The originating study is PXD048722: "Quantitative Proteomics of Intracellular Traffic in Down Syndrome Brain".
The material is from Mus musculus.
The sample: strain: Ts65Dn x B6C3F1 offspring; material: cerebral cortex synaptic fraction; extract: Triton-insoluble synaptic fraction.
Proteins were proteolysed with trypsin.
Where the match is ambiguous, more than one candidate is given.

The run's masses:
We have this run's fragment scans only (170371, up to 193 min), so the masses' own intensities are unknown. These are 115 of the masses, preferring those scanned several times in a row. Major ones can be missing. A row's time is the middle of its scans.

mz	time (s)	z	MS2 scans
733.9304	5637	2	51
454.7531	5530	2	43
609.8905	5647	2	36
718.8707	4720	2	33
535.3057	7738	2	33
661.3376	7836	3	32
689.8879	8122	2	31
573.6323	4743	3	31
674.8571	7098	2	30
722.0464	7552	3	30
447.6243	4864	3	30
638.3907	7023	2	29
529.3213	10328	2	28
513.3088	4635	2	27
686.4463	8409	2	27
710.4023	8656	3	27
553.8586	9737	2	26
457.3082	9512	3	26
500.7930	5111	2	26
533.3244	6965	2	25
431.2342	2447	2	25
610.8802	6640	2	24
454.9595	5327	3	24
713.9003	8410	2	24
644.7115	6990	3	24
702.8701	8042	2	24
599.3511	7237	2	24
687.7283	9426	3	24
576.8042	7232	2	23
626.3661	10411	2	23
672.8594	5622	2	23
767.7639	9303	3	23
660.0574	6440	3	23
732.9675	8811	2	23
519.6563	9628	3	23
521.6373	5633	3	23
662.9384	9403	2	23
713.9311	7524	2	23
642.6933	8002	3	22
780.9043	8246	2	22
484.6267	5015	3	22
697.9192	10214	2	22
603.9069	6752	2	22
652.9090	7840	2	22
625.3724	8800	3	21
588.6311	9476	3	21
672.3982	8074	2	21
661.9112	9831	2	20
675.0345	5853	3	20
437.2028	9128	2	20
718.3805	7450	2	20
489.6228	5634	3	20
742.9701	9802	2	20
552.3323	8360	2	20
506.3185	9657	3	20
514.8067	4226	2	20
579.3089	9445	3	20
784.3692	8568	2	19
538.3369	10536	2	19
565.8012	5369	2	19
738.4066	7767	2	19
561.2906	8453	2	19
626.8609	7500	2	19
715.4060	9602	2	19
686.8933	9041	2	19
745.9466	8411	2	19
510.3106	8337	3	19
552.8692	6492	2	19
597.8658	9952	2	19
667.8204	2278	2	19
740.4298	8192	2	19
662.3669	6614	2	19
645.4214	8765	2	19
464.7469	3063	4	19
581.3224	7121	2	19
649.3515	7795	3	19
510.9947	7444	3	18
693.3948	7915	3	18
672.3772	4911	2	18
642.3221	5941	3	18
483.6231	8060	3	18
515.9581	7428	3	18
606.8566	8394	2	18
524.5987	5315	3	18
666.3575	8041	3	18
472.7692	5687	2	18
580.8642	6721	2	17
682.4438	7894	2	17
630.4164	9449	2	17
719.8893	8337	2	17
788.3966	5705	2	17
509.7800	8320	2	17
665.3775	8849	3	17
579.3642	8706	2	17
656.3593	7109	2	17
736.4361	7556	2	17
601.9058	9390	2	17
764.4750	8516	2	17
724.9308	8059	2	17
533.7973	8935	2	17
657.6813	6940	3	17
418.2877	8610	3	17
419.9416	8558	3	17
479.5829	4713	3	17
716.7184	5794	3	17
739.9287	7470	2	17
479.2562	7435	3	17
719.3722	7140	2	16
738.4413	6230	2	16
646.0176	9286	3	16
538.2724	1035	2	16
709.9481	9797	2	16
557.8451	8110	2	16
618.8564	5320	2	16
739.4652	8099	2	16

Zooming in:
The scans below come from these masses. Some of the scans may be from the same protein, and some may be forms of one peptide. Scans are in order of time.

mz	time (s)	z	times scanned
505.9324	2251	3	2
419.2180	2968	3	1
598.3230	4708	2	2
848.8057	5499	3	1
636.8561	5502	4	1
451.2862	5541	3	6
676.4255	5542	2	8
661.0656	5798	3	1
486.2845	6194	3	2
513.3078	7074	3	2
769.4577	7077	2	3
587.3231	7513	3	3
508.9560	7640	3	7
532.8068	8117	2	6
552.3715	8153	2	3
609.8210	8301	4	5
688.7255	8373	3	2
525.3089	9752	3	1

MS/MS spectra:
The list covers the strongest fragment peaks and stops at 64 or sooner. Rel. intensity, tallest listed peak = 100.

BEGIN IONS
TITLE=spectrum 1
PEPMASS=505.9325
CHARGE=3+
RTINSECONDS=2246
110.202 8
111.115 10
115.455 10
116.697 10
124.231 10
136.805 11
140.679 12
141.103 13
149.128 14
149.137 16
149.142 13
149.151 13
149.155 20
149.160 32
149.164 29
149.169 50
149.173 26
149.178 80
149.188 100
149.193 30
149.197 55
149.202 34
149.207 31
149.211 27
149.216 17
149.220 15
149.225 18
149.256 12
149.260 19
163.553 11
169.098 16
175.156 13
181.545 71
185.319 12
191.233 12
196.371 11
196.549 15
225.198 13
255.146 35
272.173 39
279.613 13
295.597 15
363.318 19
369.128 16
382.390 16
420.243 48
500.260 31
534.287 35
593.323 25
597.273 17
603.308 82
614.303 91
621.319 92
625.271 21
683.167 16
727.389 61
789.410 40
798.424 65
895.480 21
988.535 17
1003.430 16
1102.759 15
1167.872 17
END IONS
Identified fragments: b(4) (621.319) | y(5) (614.303) | b(4)-18 (603.308) | y(7) (798.424) | y(6) (727.389) | b(1) (420.243) | b(6) (789.410) | y(2) (272.173) | y(2)-17 (255.146) | b(3) (534.287) | y(4) (500.260) | a(4) (593.323) | y(8) (895.480) | y(5)-17 (597.273)
Sequence: (+304.21)-N(+0.98)GGSPALNNNPR 0.99

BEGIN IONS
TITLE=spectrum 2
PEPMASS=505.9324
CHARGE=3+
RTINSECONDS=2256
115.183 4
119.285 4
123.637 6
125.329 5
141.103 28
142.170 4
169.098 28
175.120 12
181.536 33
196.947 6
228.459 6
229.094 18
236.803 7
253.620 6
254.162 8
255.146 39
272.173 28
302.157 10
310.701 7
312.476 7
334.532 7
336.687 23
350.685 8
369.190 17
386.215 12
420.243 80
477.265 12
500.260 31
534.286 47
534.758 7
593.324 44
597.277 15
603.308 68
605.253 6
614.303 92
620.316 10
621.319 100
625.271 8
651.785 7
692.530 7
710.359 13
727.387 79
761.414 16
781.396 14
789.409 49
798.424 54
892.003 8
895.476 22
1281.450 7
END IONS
The same precursor as scan 1 and at about the same time. The peaks in common include scan 1's b(4), b(6), y(2), y(4), y(5), y(6), y(7) and y(8).
Identified fragments: b(4) (621.319) | y(5) (614.303) | b(1) (420.243) | y(6) (727.387) | b(4)-18 (603.308) | y(7) (798.424) | b(6) (789.409) | b(3) (534.286) | a(4) (593.324) | y(2)-17 (255.146) | y(4) (500.260) | int(PA-28) (141.103) | int(PA) (169.098) | y(2) (272.173) | y(8) (895.476) | int(NN) (229.094) | y(3)-17 (369.190) | a(6) (761.414) | y(5)-17 (597.277) | y(7)-17 (781.396) | y(6)-17 (710.359) | y(3) (386.215) | b(2) (477.265) | y(1) (175.120) | y(2)-18 (254.162)
Sequence: (+304.21)-N(+0.98)GGSPALNNNPR 0.99

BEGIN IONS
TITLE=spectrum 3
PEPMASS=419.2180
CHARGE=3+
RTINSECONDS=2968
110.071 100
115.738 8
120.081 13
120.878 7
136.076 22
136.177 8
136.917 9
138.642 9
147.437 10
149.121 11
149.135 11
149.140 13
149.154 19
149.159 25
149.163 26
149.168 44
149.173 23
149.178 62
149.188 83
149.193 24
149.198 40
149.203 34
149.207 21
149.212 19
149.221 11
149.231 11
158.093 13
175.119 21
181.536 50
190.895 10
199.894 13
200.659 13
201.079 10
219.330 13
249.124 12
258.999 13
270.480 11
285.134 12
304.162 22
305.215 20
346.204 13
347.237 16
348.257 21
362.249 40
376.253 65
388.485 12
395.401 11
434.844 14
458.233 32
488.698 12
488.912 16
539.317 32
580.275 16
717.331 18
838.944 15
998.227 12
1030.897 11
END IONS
Identified fragments: H immonium (110.071) | b(1) (376.253) | b(2) (539.317) | Y immonium (136.076) | y(2) (304.162) | y(1) (175.119) | a(1) (348.257) | cleaved tag (305.215) | y(5) (717.331) | y(4) (580.275) | y(1)-17 (158.093) | F immonium (120.081)
Sequence: (+304.21)-AYHFEER 0.95

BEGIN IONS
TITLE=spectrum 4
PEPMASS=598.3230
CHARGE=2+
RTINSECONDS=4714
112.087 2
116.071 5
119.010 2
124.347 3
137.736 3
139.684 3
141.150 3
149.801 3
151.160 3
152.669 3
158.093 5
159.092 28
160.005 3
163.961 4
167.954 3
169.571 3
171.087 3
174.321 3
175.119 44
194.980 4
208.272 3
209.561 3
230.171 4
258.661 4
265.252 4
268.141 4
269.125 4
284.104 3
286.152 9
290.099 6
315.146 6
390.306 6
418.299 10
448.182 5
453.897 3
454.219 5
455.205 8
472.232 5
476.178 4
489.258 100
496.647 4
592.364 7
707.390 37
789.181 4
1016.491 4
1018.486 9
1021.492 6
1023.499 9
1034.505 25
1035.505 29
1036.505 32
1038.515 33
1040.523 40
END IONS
Identified fragments: nothing assigned
Sequence: no reliable match

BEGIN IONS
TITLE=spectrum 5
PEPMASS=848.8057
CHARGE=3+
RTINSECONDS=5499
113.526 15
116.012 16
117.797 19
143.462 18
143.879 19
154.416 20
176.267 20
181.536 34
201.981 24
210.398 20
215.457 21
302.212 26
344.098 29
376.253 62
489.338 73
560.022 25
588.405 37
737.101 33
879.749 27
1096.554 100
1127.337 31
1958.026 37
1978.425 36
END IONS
Identified fragments: y(11) (1096.554) | b(2) (489.338) | b(1) (376.253) | b(3) (588.405)
Sequence: (+304.21)-AIVPESK(+304.21)N(+0.98)GGSPALNNNPR 0.60

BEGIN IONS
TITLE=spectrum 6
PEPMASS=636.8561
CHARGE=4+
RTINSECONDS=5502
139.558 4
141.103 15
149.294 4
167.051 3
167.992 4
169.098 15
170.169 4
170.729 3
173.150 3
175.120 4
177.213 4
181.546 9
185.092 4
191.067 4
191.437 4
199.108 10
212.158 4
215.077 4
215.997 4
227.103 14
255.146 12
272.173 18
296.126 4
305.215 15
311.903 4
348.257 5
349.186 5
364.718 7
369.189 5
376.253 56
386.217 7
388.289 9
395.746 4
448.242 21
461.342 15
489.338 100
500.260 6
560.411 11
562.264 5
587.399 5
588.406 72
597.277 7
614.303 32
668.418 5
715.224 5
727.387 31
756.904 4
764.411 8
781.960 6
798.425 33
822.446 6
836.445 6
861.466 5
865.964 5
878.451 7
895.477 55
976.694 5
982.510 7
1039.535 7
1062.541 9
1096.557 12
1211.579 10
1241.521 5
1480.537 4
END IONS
Compared with scan 1, this peptide measures about 1028.62 Da heavier. The peaks in common include that scan's y(2), y(4), y(5), y(6), y(7) and y(8).
Identified fragments: b(2) (489.338) | b(3) (588.406) | b(1) (376.253) | y(8) (895.477) | y(7) (798.425) | y(5) (614.303) | y(6) (727.387) | y(8)^2 (448.242) | y(2) (272.173) | int(PA-28) (141.103) | int(PA) (169.098) | a(2) (461.342) | cleaved tag (305.215) | int(PE) (227.103) | y(2)-17 (255.146) | y(11) (1096.557) | a(3) (560.411) | y(12) (1211.579) | int(PE-28) (199.108) | int(ESK(+304.21)N(+0.98)) (764.411) | y(8)-17 (878.451) | y(5)-17 (597.277) | y(10) (1039.535) | y(9) (982.510) | y(3) (386.217) | b(10)^2 (781.960) | y(13)^2 (822.446) | y(4) (500.260) | a(1) (348.257) | int(PESK(+304.21)N(+0.98)) (861.466) | y(14)^2 (865.964) | y(3)-17 (369.189) | y(1) (175.120) | int(SP) (185.092)
Sequence: (+304.21)-AIVPESK(+304.21)N(+0.98)GGSPALNNNPR 0.99

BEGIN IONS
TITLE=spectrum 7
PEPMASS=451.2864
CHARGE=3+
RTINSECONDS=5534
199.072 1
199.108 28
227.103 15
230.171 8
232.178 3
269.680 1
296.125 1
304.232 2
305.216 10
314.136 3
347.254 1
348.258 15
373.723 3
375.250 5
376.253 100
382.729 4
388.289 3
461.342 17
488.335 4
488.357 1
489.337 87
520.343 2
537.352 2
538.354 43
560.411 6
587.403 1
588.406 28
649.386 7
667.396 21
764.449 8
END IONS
Compared with scan 6, the neutral mass is about 1192.56 Da lighter. Recurring here: scan 6's b(1), b(2) and b(3). Moved by the same mass, divided by the ion's charge: scan 6's y(14)^2 to 269.680 (y(2)^2 here).
Identified fragments: b(1) (376.253) | b(2) (489.337) | y(2) (538.354) | int(PE-28) (199.108) | b(3) (588.406) | y(3) (667.396) | a(2) (461.342) | a(1) (348.258) | int(PE) (227.103) | cleaved tag (305.216) | y(4) (764.449) | y(3)-18 (649.386) | a(3) (560.411) | y(4)^2 (382.729) | y(4)-18^2 (373.723) | int(PES) (314.136) | y(2)-18 (520.343) | y(2)^2 (269.680) | int(PES-18) (296.125)
Sequence: (+304.21)-AIVPESK(+304.21) 0.95

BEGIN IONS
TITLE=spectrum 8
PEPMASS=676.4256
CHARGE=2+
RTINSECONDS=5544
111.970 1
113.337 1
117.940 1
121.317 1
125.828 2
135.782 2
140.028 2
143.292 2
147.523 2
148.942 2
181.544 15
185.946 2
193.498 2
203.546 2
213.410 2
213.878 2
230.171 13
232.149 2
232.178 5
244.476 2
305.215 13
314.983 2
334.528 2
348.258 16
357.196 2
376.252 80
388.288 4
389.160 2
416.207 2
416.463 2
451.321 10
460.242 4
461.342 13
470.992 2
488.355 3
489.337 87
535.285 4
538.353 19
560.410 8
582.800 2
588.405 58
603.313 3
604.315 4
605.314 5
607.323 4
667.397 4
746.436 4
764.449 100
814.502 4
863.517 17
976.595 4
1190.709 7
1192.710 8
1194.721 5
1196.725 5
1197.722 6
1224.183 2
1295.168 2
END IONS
The same neutral mass as scan 7, at another charge and at about the same time. The peaks in common include that scan's b(1), b(2), b(3), y(2), y(3) and y(4).
Identified fragments: y(4) (764.449) | b(2) (489.337) | b(1) (376.252) | b(3) (588.405) | y(2) (538.353) | y(5) (863.517) | a(1) (348.258) | cleaved tag (305.215) | a(2) (461.342) | y(1) (451.321) | a(3) (560.410) | b(5) (814.502) | y(4)-18 (746.436) | y(6) (976.595) | y(3) (667.397)
Sequence: (+304.21)-AIVPESK(+304.21) 0.98

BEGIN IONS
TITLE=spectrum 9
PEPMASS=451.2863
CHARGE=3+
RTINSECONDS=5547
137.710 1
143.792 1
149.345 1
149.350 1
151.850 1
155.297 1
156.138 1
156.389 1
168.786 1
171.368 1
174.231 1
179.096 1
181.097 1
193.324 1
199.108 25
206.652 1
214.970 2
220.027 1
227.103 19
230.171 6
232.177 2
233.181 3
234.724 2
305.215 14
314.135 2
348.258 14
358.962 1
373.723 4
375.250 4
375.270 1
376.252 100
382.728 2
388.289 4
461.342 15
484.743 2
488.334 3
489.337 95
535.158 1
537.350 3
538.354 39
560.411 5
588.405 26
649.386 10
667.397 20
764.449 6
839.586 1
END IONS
Same precursor as scan 7 and at about the same time. Recurring here: that scan's b(1), b(2), b(3), y(2), y(3), y(4) and y(4)^2.
Identified fragments: b(1) (376.252) | b(2) (489.337) | y(2) (538.354) | b(3) (588.405) | int(PE-28) (199.108) | y(3) (667.397) | int(PE) (227.103) | a(2) (461.342) | cleaved tag (305.215) | a(1) (348.258) | y(3)-18 (649.386) | y(4) (764.449) | a(3) (560.411) | y(4)-18^2 (373.723) | y(4)^2 (382.728) | int(PES) (314.135)
Sequence: (+304.21)-AIVPESK(+304.21) 0.95

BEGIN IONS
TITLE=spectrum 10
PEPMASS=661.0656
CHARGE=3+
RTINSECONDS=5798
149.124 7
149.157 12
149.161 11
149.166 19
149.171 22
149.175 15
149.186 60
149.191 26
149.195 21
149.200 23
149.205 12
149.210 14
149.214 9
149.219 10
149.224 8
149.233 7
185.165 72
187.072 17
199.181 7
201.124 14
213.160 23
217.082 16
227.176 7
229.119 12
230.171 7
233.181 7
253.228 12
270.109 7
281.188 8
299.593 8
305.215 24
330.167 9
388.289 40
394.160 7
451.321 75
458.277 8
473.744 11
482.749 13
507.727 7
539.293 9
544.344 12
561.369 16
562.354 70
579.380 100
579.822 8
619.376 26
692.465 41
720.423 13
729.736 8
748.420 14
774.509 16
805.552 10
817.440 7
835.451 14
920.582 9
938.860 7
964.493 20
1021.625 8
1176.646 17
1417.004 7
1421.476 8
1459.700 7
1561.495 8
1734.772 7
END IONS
Identified fragments: y(2) (579.380) | y(1) (451.321) | a(2) (185.165) | y(2)-17 (562.354) | y(3) (692.465) | int(EK(+304.21)G) (619.376) | cleaved tag (305.215) | b(2) (213.160) | b(8) (1176.646) | b(4) (774.509) | y(2)-18 (561.369) | int(EK(+304.21)GE) (748.420) | int(K(+304.21)GET) (720.423) | y(4) (805.552) | y(5) (920.582) | int(TDL) (330.167) | b(8)-18^2 (579.822) | y(6) (1021.625)
Sequence: LVEK(+304.21)GETDLIQK(+304.21) 0.99

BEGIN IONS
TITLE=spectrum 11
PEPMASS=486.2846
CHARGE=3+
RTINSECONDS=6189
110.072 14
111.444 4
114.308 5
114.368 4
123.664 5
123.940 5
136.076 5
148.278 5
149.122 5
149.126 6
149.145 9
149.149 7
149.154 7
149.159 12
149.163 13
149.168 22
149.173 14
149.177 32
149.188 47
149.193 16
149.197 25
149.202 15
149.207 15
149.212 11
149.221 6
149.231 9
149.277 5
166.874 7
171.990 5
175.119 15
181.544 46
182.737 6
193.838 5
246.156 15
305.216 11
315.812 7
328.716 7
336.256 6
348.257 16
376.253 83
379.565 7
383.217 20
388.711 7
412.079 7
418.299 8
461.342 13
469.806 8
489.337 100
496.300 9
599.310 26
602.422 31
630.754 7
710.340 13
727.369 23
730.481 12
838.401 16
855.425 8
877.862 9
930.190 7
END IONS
Identified fragments: b(2) (489.337) | b(1) (376.253) | b(3) (602.422) | y(5) (599.310) | y(6) (727.369) | y(3) (383.217) | y(7)-17 (838.401) | a(1) (348.257) | y(2) (246.156) | y(1) (175.119) | H immonium (110.072) | a(2) (461.342) | y(6)-17 (710.340) | b(4) (730.481) | cleaved tag (305.216) | y(4) (496.300) | y(7) (855.425)
Sequence: (+304.21)-ALLQQCLHAR 0.99

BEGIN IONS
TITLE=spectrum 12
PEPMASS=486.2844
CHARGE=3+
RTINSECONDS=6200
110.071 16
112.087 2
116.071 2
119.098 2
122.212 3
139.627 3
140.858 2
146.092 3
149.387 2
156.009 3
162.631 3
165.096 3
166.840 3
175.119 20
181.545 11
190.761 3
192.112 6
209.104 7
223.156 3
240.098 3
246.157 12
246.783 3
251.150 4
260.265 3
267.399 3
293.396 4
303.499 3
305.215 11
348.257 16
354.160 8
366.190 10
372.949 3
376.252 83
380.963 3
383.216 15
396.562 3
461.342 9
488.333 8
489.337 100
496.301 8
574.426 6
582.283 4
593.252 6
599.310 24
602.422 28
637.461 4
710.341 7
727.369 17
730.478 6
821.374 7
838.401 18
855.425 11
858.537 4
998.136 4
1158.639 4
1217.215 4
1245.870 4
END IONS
The same precursor as scan 11 and at about the same time. The peaks in common include that scan's b(4), y(1), y(2), y(3), y(4), y(5), y(6) and y(7).
Identified fragments: b(2) (489.337) | b(1) (376.252) | b(3) (602.422) | y(5) (599.310) | y(1) (175.119) | y(7)-17 (838.401) | y(6) (727.369) | a(1) (348.257) | H immonium (110.071) | y(3) (383.216) | y(2) (246.157) | y(7) (855.425) | cleaved tag (305.215) | y(3)-17 (366.190) | a(2) (461.342) | y(4) (496.301) | int(CLH) (354.160) | y(6)-17 (710.341) | int(HA) (209.104) | b(4) (730.478) | a(3) (574.426) | y(3)^2 (192.112) | y(5)-17 (582.283) | int(LH) (251.150) | b(5) (858.537) | int(LH-28) (223.156) | R-17 immonium (112.087)
Sequence: (+304.21)-ALLQQCLHAR 0.99

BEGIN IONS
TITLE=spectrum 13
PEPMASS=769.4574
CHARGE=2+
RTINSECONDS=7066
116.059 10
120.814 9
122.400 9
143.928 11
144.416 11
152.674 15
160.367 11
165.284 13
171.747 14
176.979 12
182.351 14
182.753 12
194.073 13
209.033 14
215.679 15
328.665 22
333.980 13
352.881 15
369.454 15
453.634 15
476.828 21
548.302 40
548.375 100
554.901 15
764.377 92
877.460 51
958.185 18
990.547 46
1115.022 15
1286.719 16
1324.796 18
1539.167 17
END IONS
Identified fragments: y(2) (548.375) | b(5) (764.377) | b(6) (877.460) | b(7) (990.547) | b(3) (548.302)
Sequence: (+304.21)-GADTDLLPK(+304.21) 0.98

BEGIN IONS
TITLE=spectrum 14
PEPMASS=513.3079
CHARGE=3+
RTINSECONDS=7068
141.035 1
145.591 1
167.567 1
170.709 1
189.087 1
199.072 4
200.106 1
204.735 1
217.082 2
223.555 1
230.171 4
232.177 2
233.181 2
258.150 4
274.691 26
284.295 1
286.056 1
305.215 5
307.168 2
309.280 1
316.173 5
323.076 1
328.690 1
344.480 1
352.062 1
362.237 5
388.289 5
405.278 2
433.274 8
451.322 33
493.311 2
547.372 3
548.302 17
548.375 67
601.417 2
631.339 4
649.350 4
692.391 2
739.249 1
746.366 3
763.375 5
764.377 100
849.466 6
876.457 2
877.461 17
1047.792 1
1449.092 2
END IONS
Same neutral mass as scan 13, at another charge and at about the same time. Shared peaks include that scan's b(3), b(5), b(6) and y(2).
Identified fragments: b(5) (764.377) | y(2) (548.375) | y(1) (451.322) | y(2)^2 (274.691) | b(3) (548.302) | b(6) (877.461) | b(2) (433.274) | a(6) (849.466) | b(1) (362.237) | cleaved tag (305.215) | b(4)-18 (631.339) | b(4) (649.350) | int(DT-18) (199.072) | b(5)-18 (746.366) | int(DT) (217.082) | a(2) (405.278) | int(DT-28) (189.087)
Sequence: (+304.21)-GADTDLLPK(+304.21) 0.99

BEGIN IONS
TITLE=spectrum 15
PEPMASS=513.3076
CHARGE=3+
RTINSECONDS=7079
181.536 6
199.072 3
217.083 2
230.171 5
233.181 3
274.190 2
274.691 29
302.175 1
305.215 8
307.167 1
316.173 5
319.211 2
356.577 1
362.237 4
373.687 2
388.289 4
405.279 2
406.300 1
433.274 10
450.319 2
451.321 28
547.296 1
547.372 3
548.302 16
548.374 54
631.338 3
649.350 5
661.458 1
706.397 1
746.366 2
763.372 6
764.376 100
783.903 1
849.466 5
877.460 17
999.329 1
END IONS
Same neutral mass as scan 13, at another charge and at about the same time. Recurring here: scan 13's b(3), b(5), b(6) and y(2).
Identified fragments: b(5) (764.376) | y(2) (548.374) | y(2)^2 (274.691) | y(1) (451.321) | b(6) (877.460) | b(3) (548.302) | b(2) (433.274) | cleaved tag (305.215) | b(4) (649.350) | a(6) (849.466) | b(1) (362.237) | b(4)-18 (631.338) | int(DT-18) (199.072) | b(5)-18 (746.366) | int(DT) (217.083) | a(2) (405.279) | y(3) (661.458)
Sequence: (+304.21)-GADTDLLPK(+304.21) 0.99

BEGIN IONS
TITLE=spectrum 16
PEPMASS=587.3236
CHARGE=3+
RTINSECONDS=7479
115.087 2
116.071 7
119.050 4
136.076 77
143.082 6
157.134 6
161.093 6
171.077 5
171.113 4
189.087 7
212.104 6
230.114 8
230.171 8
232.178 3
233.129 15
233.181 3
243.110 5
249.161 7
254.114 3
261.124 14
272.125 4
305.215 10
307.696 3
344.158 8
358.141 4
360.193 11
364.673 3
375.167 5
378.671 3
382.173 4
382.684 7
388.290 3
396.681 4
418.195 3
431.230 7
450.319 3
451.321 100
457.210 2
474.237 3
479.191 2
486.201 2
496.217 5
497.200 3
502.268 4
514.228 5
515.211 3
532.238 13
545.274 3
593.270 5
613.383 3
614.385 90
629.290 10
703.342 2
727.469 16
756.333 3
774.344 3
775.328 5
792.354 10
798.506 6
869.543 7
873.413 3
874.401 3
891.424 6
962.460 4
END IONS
Identified fragments: y(1) (451.321) | y(2) (614.385) | Y immonium (136.076) | y(3) (727.469) | int(PY-28) (233.129) | int(PY) (261.124) | b(5) (532.238) | int(PYV) (360.193) | b(7) (792.354) | b(6) (629.290) | cleaved tag (305.215) | int(TQ) (230.114) | int(TQN) (344.158) | b(2) (189.087) | int(PYVA) (431.230) | y(5) (869.543) | int(NP) (212.104) | int(AA) (143.082) | y(4) (798.506) | a(2) (161.093) | b(8) (891.424) | int(NPY) (375.167) | b(7)-17 (775.328) | int(QN) (243.110) | b(2)-18 (171.077) | b(5)-18 (514.228) | int(VA) (171.113) | b(3)-18 (272.125) | b(9) (962.460) | int(PYVAA) (502.268) | b(5)-17 (515.211) | int(NPYV) (474.237) | y(2)^2 (307.696) | b(7)-18 (774.344) | b(8)-18 (873.413) | b(4) (418.195) | b(8)-17 (874.401) | int(AA-28) (115.087)
Sequence: STTQNPYVAALYK(+304.21) 0.99

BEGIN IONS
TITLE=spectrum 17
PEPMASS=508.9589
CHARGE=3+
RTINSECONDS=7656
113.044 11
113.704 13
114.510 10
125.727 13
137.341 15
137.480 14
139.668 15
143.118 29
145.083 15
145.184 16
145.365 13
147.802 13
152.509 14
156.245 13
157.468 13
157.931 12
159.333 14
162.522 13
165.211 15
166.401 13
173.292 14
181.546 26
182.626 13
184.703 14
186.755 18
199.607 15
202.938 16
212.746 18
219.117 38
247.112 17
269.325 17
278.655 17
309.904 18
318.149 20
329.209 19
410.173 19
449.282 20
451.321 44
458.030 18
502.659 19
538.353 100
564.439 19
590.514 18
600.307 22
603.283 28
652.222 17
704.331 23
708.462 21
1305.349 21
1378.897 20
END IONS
Identified fragments: y(2) (538.353) | y(1) (451.321) | a(2) (219.117) | b(6) (603.283) | b(7) (704.331) | y(4) (708.462) | b(3) (318.149) | b(2) (247.112)
Sequence: M(+15.99)VAGLDTIGLSK(+304.21) 0.99

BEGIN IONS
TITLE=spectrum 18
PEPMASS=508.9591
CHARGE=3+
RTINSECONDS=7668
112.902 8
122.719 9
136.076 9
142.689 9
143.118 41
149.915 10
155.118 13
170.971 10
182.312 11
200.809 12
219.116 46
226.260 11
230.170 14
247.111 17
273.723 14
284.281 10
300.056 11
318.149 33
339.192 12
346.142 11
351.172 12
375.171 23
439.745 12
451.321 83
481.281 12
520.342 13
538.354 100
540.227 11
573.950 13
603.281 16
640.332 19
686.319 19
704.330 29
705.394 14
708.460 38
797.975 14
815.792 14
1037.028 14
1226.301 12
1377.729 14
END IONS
Same precursor as scan 17 and at about the same time. Shared peaks include that scan's b(2), b(3), b(6), b(7), y(1), y(2) and y(4).
Identified fragments: y(2) (538.354) | y(1) (451.321) | a(2) (219.116) | y(4) (708.460) | b(3) (318.149) | b(7) (704.330) | b(4) (375.171) | b(7)-18 (686.319) | b(7)-64 (640.332) | b(2) (247.111) | b(6) (603.281) | y(2)-18 (520.342)
Sequence: M(+15.99)VAGLDTIGLSK(+304.21) 0.99

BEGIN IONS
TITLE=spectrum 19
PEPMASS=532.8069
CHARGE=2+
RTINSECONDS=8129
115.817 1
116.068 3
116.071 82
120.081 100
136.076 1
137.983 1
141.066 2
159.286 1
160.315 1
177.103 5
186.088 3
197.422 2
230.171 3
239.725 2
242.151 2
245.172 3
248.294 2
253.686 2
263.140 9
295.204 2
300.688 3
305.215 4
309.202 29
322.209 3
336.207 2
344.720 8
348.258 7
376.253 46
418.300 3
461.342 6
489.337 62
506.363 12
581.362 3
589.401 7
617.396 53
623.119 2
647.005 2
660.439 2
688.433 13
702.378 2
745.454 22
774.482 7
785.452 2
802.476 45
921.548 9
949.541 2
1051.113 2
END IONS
Identified fragments: F immonium (120.081) | y(1) (116.071) | b(2) (489.337) | b(3) (617.396) | b(1) (376.253) | b(6) (802.476) | b(5) (745.454) | b(4) (688.433) | y(2) (263.140) | a(7) (921.548) | a(3) (589.401) | a(1) (348.258) | a(6) (774.482) | a(2) (461.342) | cleaved tag (305.215) | int(AGG) (186.088) | b(7) (949.541) | int(LQ) (242.151) | a(4) (660.439) | b(6)-17 (785.452)
Sequence: (+304.21)-ALQAGGFP 0.99

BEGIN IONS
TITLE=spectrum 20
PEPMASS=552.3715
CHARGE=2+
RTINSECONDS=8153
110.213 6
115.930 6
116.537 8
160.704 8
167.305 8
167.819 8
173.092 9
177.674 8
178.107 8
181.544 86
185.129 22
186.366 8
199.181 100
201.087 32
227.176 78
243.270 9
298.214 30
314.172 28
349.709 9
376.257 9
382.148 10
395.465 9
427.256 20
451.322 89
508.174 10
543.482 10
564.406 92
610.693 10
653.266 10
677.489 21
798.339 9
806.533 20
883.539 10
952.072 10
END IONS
Identified fragments: a(2) (199.181) | y(2) (564.406) | y(1) (451.322) | b(2) (227.176) | int(AE) (201.087) | b(3) (298.214) | int(LAE) (314.172) | int(LA) (185.129) | y(3) (677.489) | y(4) (806.533) | b(4) (427.256) | int(AE-28) (173.092)
Sequence: LLAEILK(+304.21) 0.95

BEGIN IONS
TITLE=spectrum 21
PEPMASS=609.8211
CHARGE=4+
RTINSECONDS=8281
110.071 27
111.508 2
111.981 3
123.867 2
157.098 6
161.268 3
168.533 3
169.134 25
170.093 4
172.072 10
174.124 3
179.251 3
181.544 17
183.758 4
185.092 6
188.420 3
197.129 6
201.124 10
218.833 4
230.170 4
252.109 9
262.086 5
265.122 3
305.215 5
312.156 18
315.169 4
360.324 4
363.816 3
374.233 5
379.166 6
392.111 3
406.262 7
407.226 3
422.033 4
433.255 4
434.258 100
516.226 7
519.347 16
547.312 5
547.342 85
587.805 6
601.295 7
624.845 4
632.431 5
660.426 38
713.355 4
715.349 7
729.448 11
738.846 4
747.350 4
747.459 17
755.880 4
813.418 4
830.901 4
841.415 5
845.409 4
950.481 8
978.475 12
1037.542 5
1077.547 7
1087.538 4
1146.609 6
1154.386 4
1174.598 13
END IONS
Identified fragments: b(1) (434.258) | b(2) (547.342) | b(3) (660.426) | H immonium (110.071) | int(PV-28) (169.134) | int(PVD) (312.156) | b(4) (747.459) | a(2) (519.347) | b(4)-18 (729.448) | y(2)-64 (201.124) | int(NH) (252.109) | y(4) (516.226) | a(1) (406.262) | y(12)-64^2 (715.349) | int(SP-28) (157.098) | int(SP) (185.092) | int(PV) (197.129) | y(3) (379.166) | int(NM(+15.99)) (262.086) | cleaved tag (305.215) | a(3) (632.431) | y(14)-64^2 (813.418) | y(14)^2 (845.409) | y(12)^2 (747.350) | y(3)-64 (315.169) | y(2) (265.122)
Sequence: (+304.21)-EILSPVDIIDRNNHHNM(+15.99)V 0.90

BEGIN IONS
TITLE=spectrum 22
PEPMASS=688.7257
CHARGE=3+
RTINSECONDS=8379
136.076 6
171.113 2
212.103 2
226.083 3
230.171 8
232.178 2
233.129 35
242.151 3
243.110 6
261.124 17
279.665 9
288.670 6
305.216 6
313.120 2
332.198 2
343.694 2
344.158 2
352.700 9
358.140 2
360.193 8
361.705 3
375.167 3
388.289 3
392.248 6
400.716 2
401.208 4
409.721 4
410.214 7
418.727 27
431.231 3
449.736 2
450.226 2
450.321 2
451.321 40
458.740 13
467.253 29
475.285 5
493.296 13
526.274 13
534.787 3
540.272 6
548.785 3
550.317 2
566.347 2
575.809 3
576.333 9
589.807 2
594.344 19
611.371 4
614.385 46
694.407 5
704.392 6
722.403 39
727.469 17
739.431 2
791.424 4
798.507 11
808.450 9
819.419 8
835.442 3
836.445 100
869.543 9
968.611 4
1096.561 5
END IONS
Against scan 16, the neutral mass is about 304.21 Da heavier. Recurring here: that scan's y(1), y(2), y(3), y(4) and y(5). Shifted by that mass: scan 16's b(2) to 493.296, b(4) to 722.403, b(5) to 836.445, b(7) to 1096.561.
Identified fragments: b(5) (836.445) | y(2) (614.385) | y(1) (451.321) | b(4) (722.403) | int(PY-28) (233.129) | b(3) (594.344) | y(3) (727.469) | int(PY) (261.124) | b(2) (493.296) | y(4) (798.507) | b(3)-18 (576.333) | a(5) (808.450) | y(5) (869.543) | int(PYV) (360.193) | b(5)-17 (819.419) | cleaved tag (305.216) | b(4)-18 (704.392) | b(1) (392.248) | int(QN) (243.110) | Y immonium (136.076) | b(7) (1096.561) | b(2)-18 (475.285) | a(4) (694.407) | y(6) (968.611) | int(PYVA) (431.231) | int(VAA) (242.151) | int(NPY) (375.167) | int(VA) (171.113) | int(TQN) (344.158) | int(NP) (212.103) | y(7)^2 (566.347)
Sequence: (+304.21)-STTQNPYVAALYK(+304.21) 0.99

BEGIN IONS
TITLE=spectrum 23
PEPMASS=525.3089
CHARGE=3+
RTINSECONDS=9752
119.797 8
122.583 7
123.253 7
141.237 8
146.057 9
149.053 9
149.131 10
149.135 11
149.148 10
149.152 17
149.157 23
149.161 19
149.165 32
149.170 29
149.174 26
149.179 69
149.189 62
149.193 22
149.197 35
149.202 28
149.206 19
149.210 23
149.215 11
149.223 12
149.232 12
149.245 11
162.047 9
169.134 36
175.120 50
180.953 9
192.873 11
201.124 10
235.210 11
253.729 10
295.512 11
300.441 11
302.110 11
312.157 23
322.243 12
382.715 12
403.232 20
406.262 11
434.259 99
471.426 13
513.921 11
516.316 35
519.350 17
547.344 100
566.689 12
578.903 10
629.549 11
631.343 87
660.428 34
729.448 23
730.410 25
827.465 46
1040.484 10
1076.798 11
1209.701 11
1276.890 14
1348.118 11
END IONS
Relative to scan 21, the neutral mass is about 862.35 Da lighter. Recurring here: scan 21's b(1), b(2) and b(3).
Identified fragments: b(2) (547.344) | b(1) (434.259) | y(5) (631.343) | y(1) (175.120) | y(7) (827.465) | y(4) (516.316) | b(3) (660.428) | y(6) (730.410) | b(4)-18 (729.448) | int(PVD) (312.157) | y(3) (403.232) | a(2) (519.350) | a(1) (406.262) | int(LS) (201.124)
Sequence: (+304.21)-EILSPVDIIDR 0.99

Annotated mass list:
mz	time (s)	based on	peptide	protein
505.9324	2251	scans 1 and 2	(+304.21)-N(+0.98)GGSPALNNNPR	Plpp3
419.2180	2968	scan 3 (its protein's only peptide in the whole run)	(+304.21)-AYHFEER	Prickle1 (rests on one peptide)
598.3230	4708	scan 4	unknown	-
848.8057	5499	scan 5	(+304.21)-AIVPESK(+304.21)N(+0.98)GGSPALNNNPR (uncertain)	Plpp3, if the peptide is right
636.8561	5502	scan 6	(+304.21)-AIVPESK(+304.21)N(+0.98)GGSPALNNNPR	Plpp3
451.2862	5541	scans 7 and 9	(+304.21)-AIVPESK(+304.21)	Plpp3
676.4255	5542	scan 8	(+304.21)-AIVPESK(+304.21)	Plpp3
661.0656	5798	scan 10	LVEK(+304.21)GETDLIQK(+304.21)	Lrpprc
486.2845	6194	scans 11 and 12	(+304.21)-ALLQQCLHAR	Dtd2
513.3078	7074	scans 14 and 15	(+304.21)-GADTDLLPK(+304.21)	Dtd2
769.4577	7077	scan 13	(+304.21)-GADTDLLPK(+304.21)	Dtd2
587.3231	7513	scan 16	STTQNPYVAALYK(+304.21)	Plpp3
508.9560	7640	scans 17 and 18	M(+15.99)VAGLDTIGLSK(+304.21)	Lrpprc
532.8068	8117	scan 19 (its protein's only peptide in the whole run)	(+304.21)-ALQAGGFP	Dnm1 (rests on one peptide)
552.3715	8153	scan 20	LLAEILK(+304.21)	Lrpprc (or a close relative)
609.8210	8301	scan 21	(+304.21)-EILSPVDIIDRNNHHNM(+15.99)V	Plpp3
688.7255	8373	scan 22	(+304.21)-STTQNPYVAALYK(+304.21)	Plpp3
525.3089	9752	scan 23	(+304.21)-EILSPVDIIDR	Plpp3

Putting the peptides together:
- Scans 1, 2, 6, 7, 8, 9, 16, 21, 22 and 23: 6 peptides of Phospholipid phosphatase 3 (Plpp3, Q99JY8). These scans cover residues 9-27, 117-129 and 295-312 of its 312 residues. Scan 5 may belong here too.
- Scans 10, 17, 18 and 20: 3 peptides of Leucine-rich PPR motif-containing protein, mitochondrial (Lrpprc, Q6PB66). These scans cover residues 864-875, 994-1000 and 1163-1174 of its 1392 residues. 1 of the peptides could also come from a close relative.
- Scans 11, 12, 13, 14 and 15: 2 peptides of D-aminoacyl-tRNA deacylase 2 (Dtd2, Q8BHA3). These scans cover residues 12-21 and 51-59 of its 168 residues.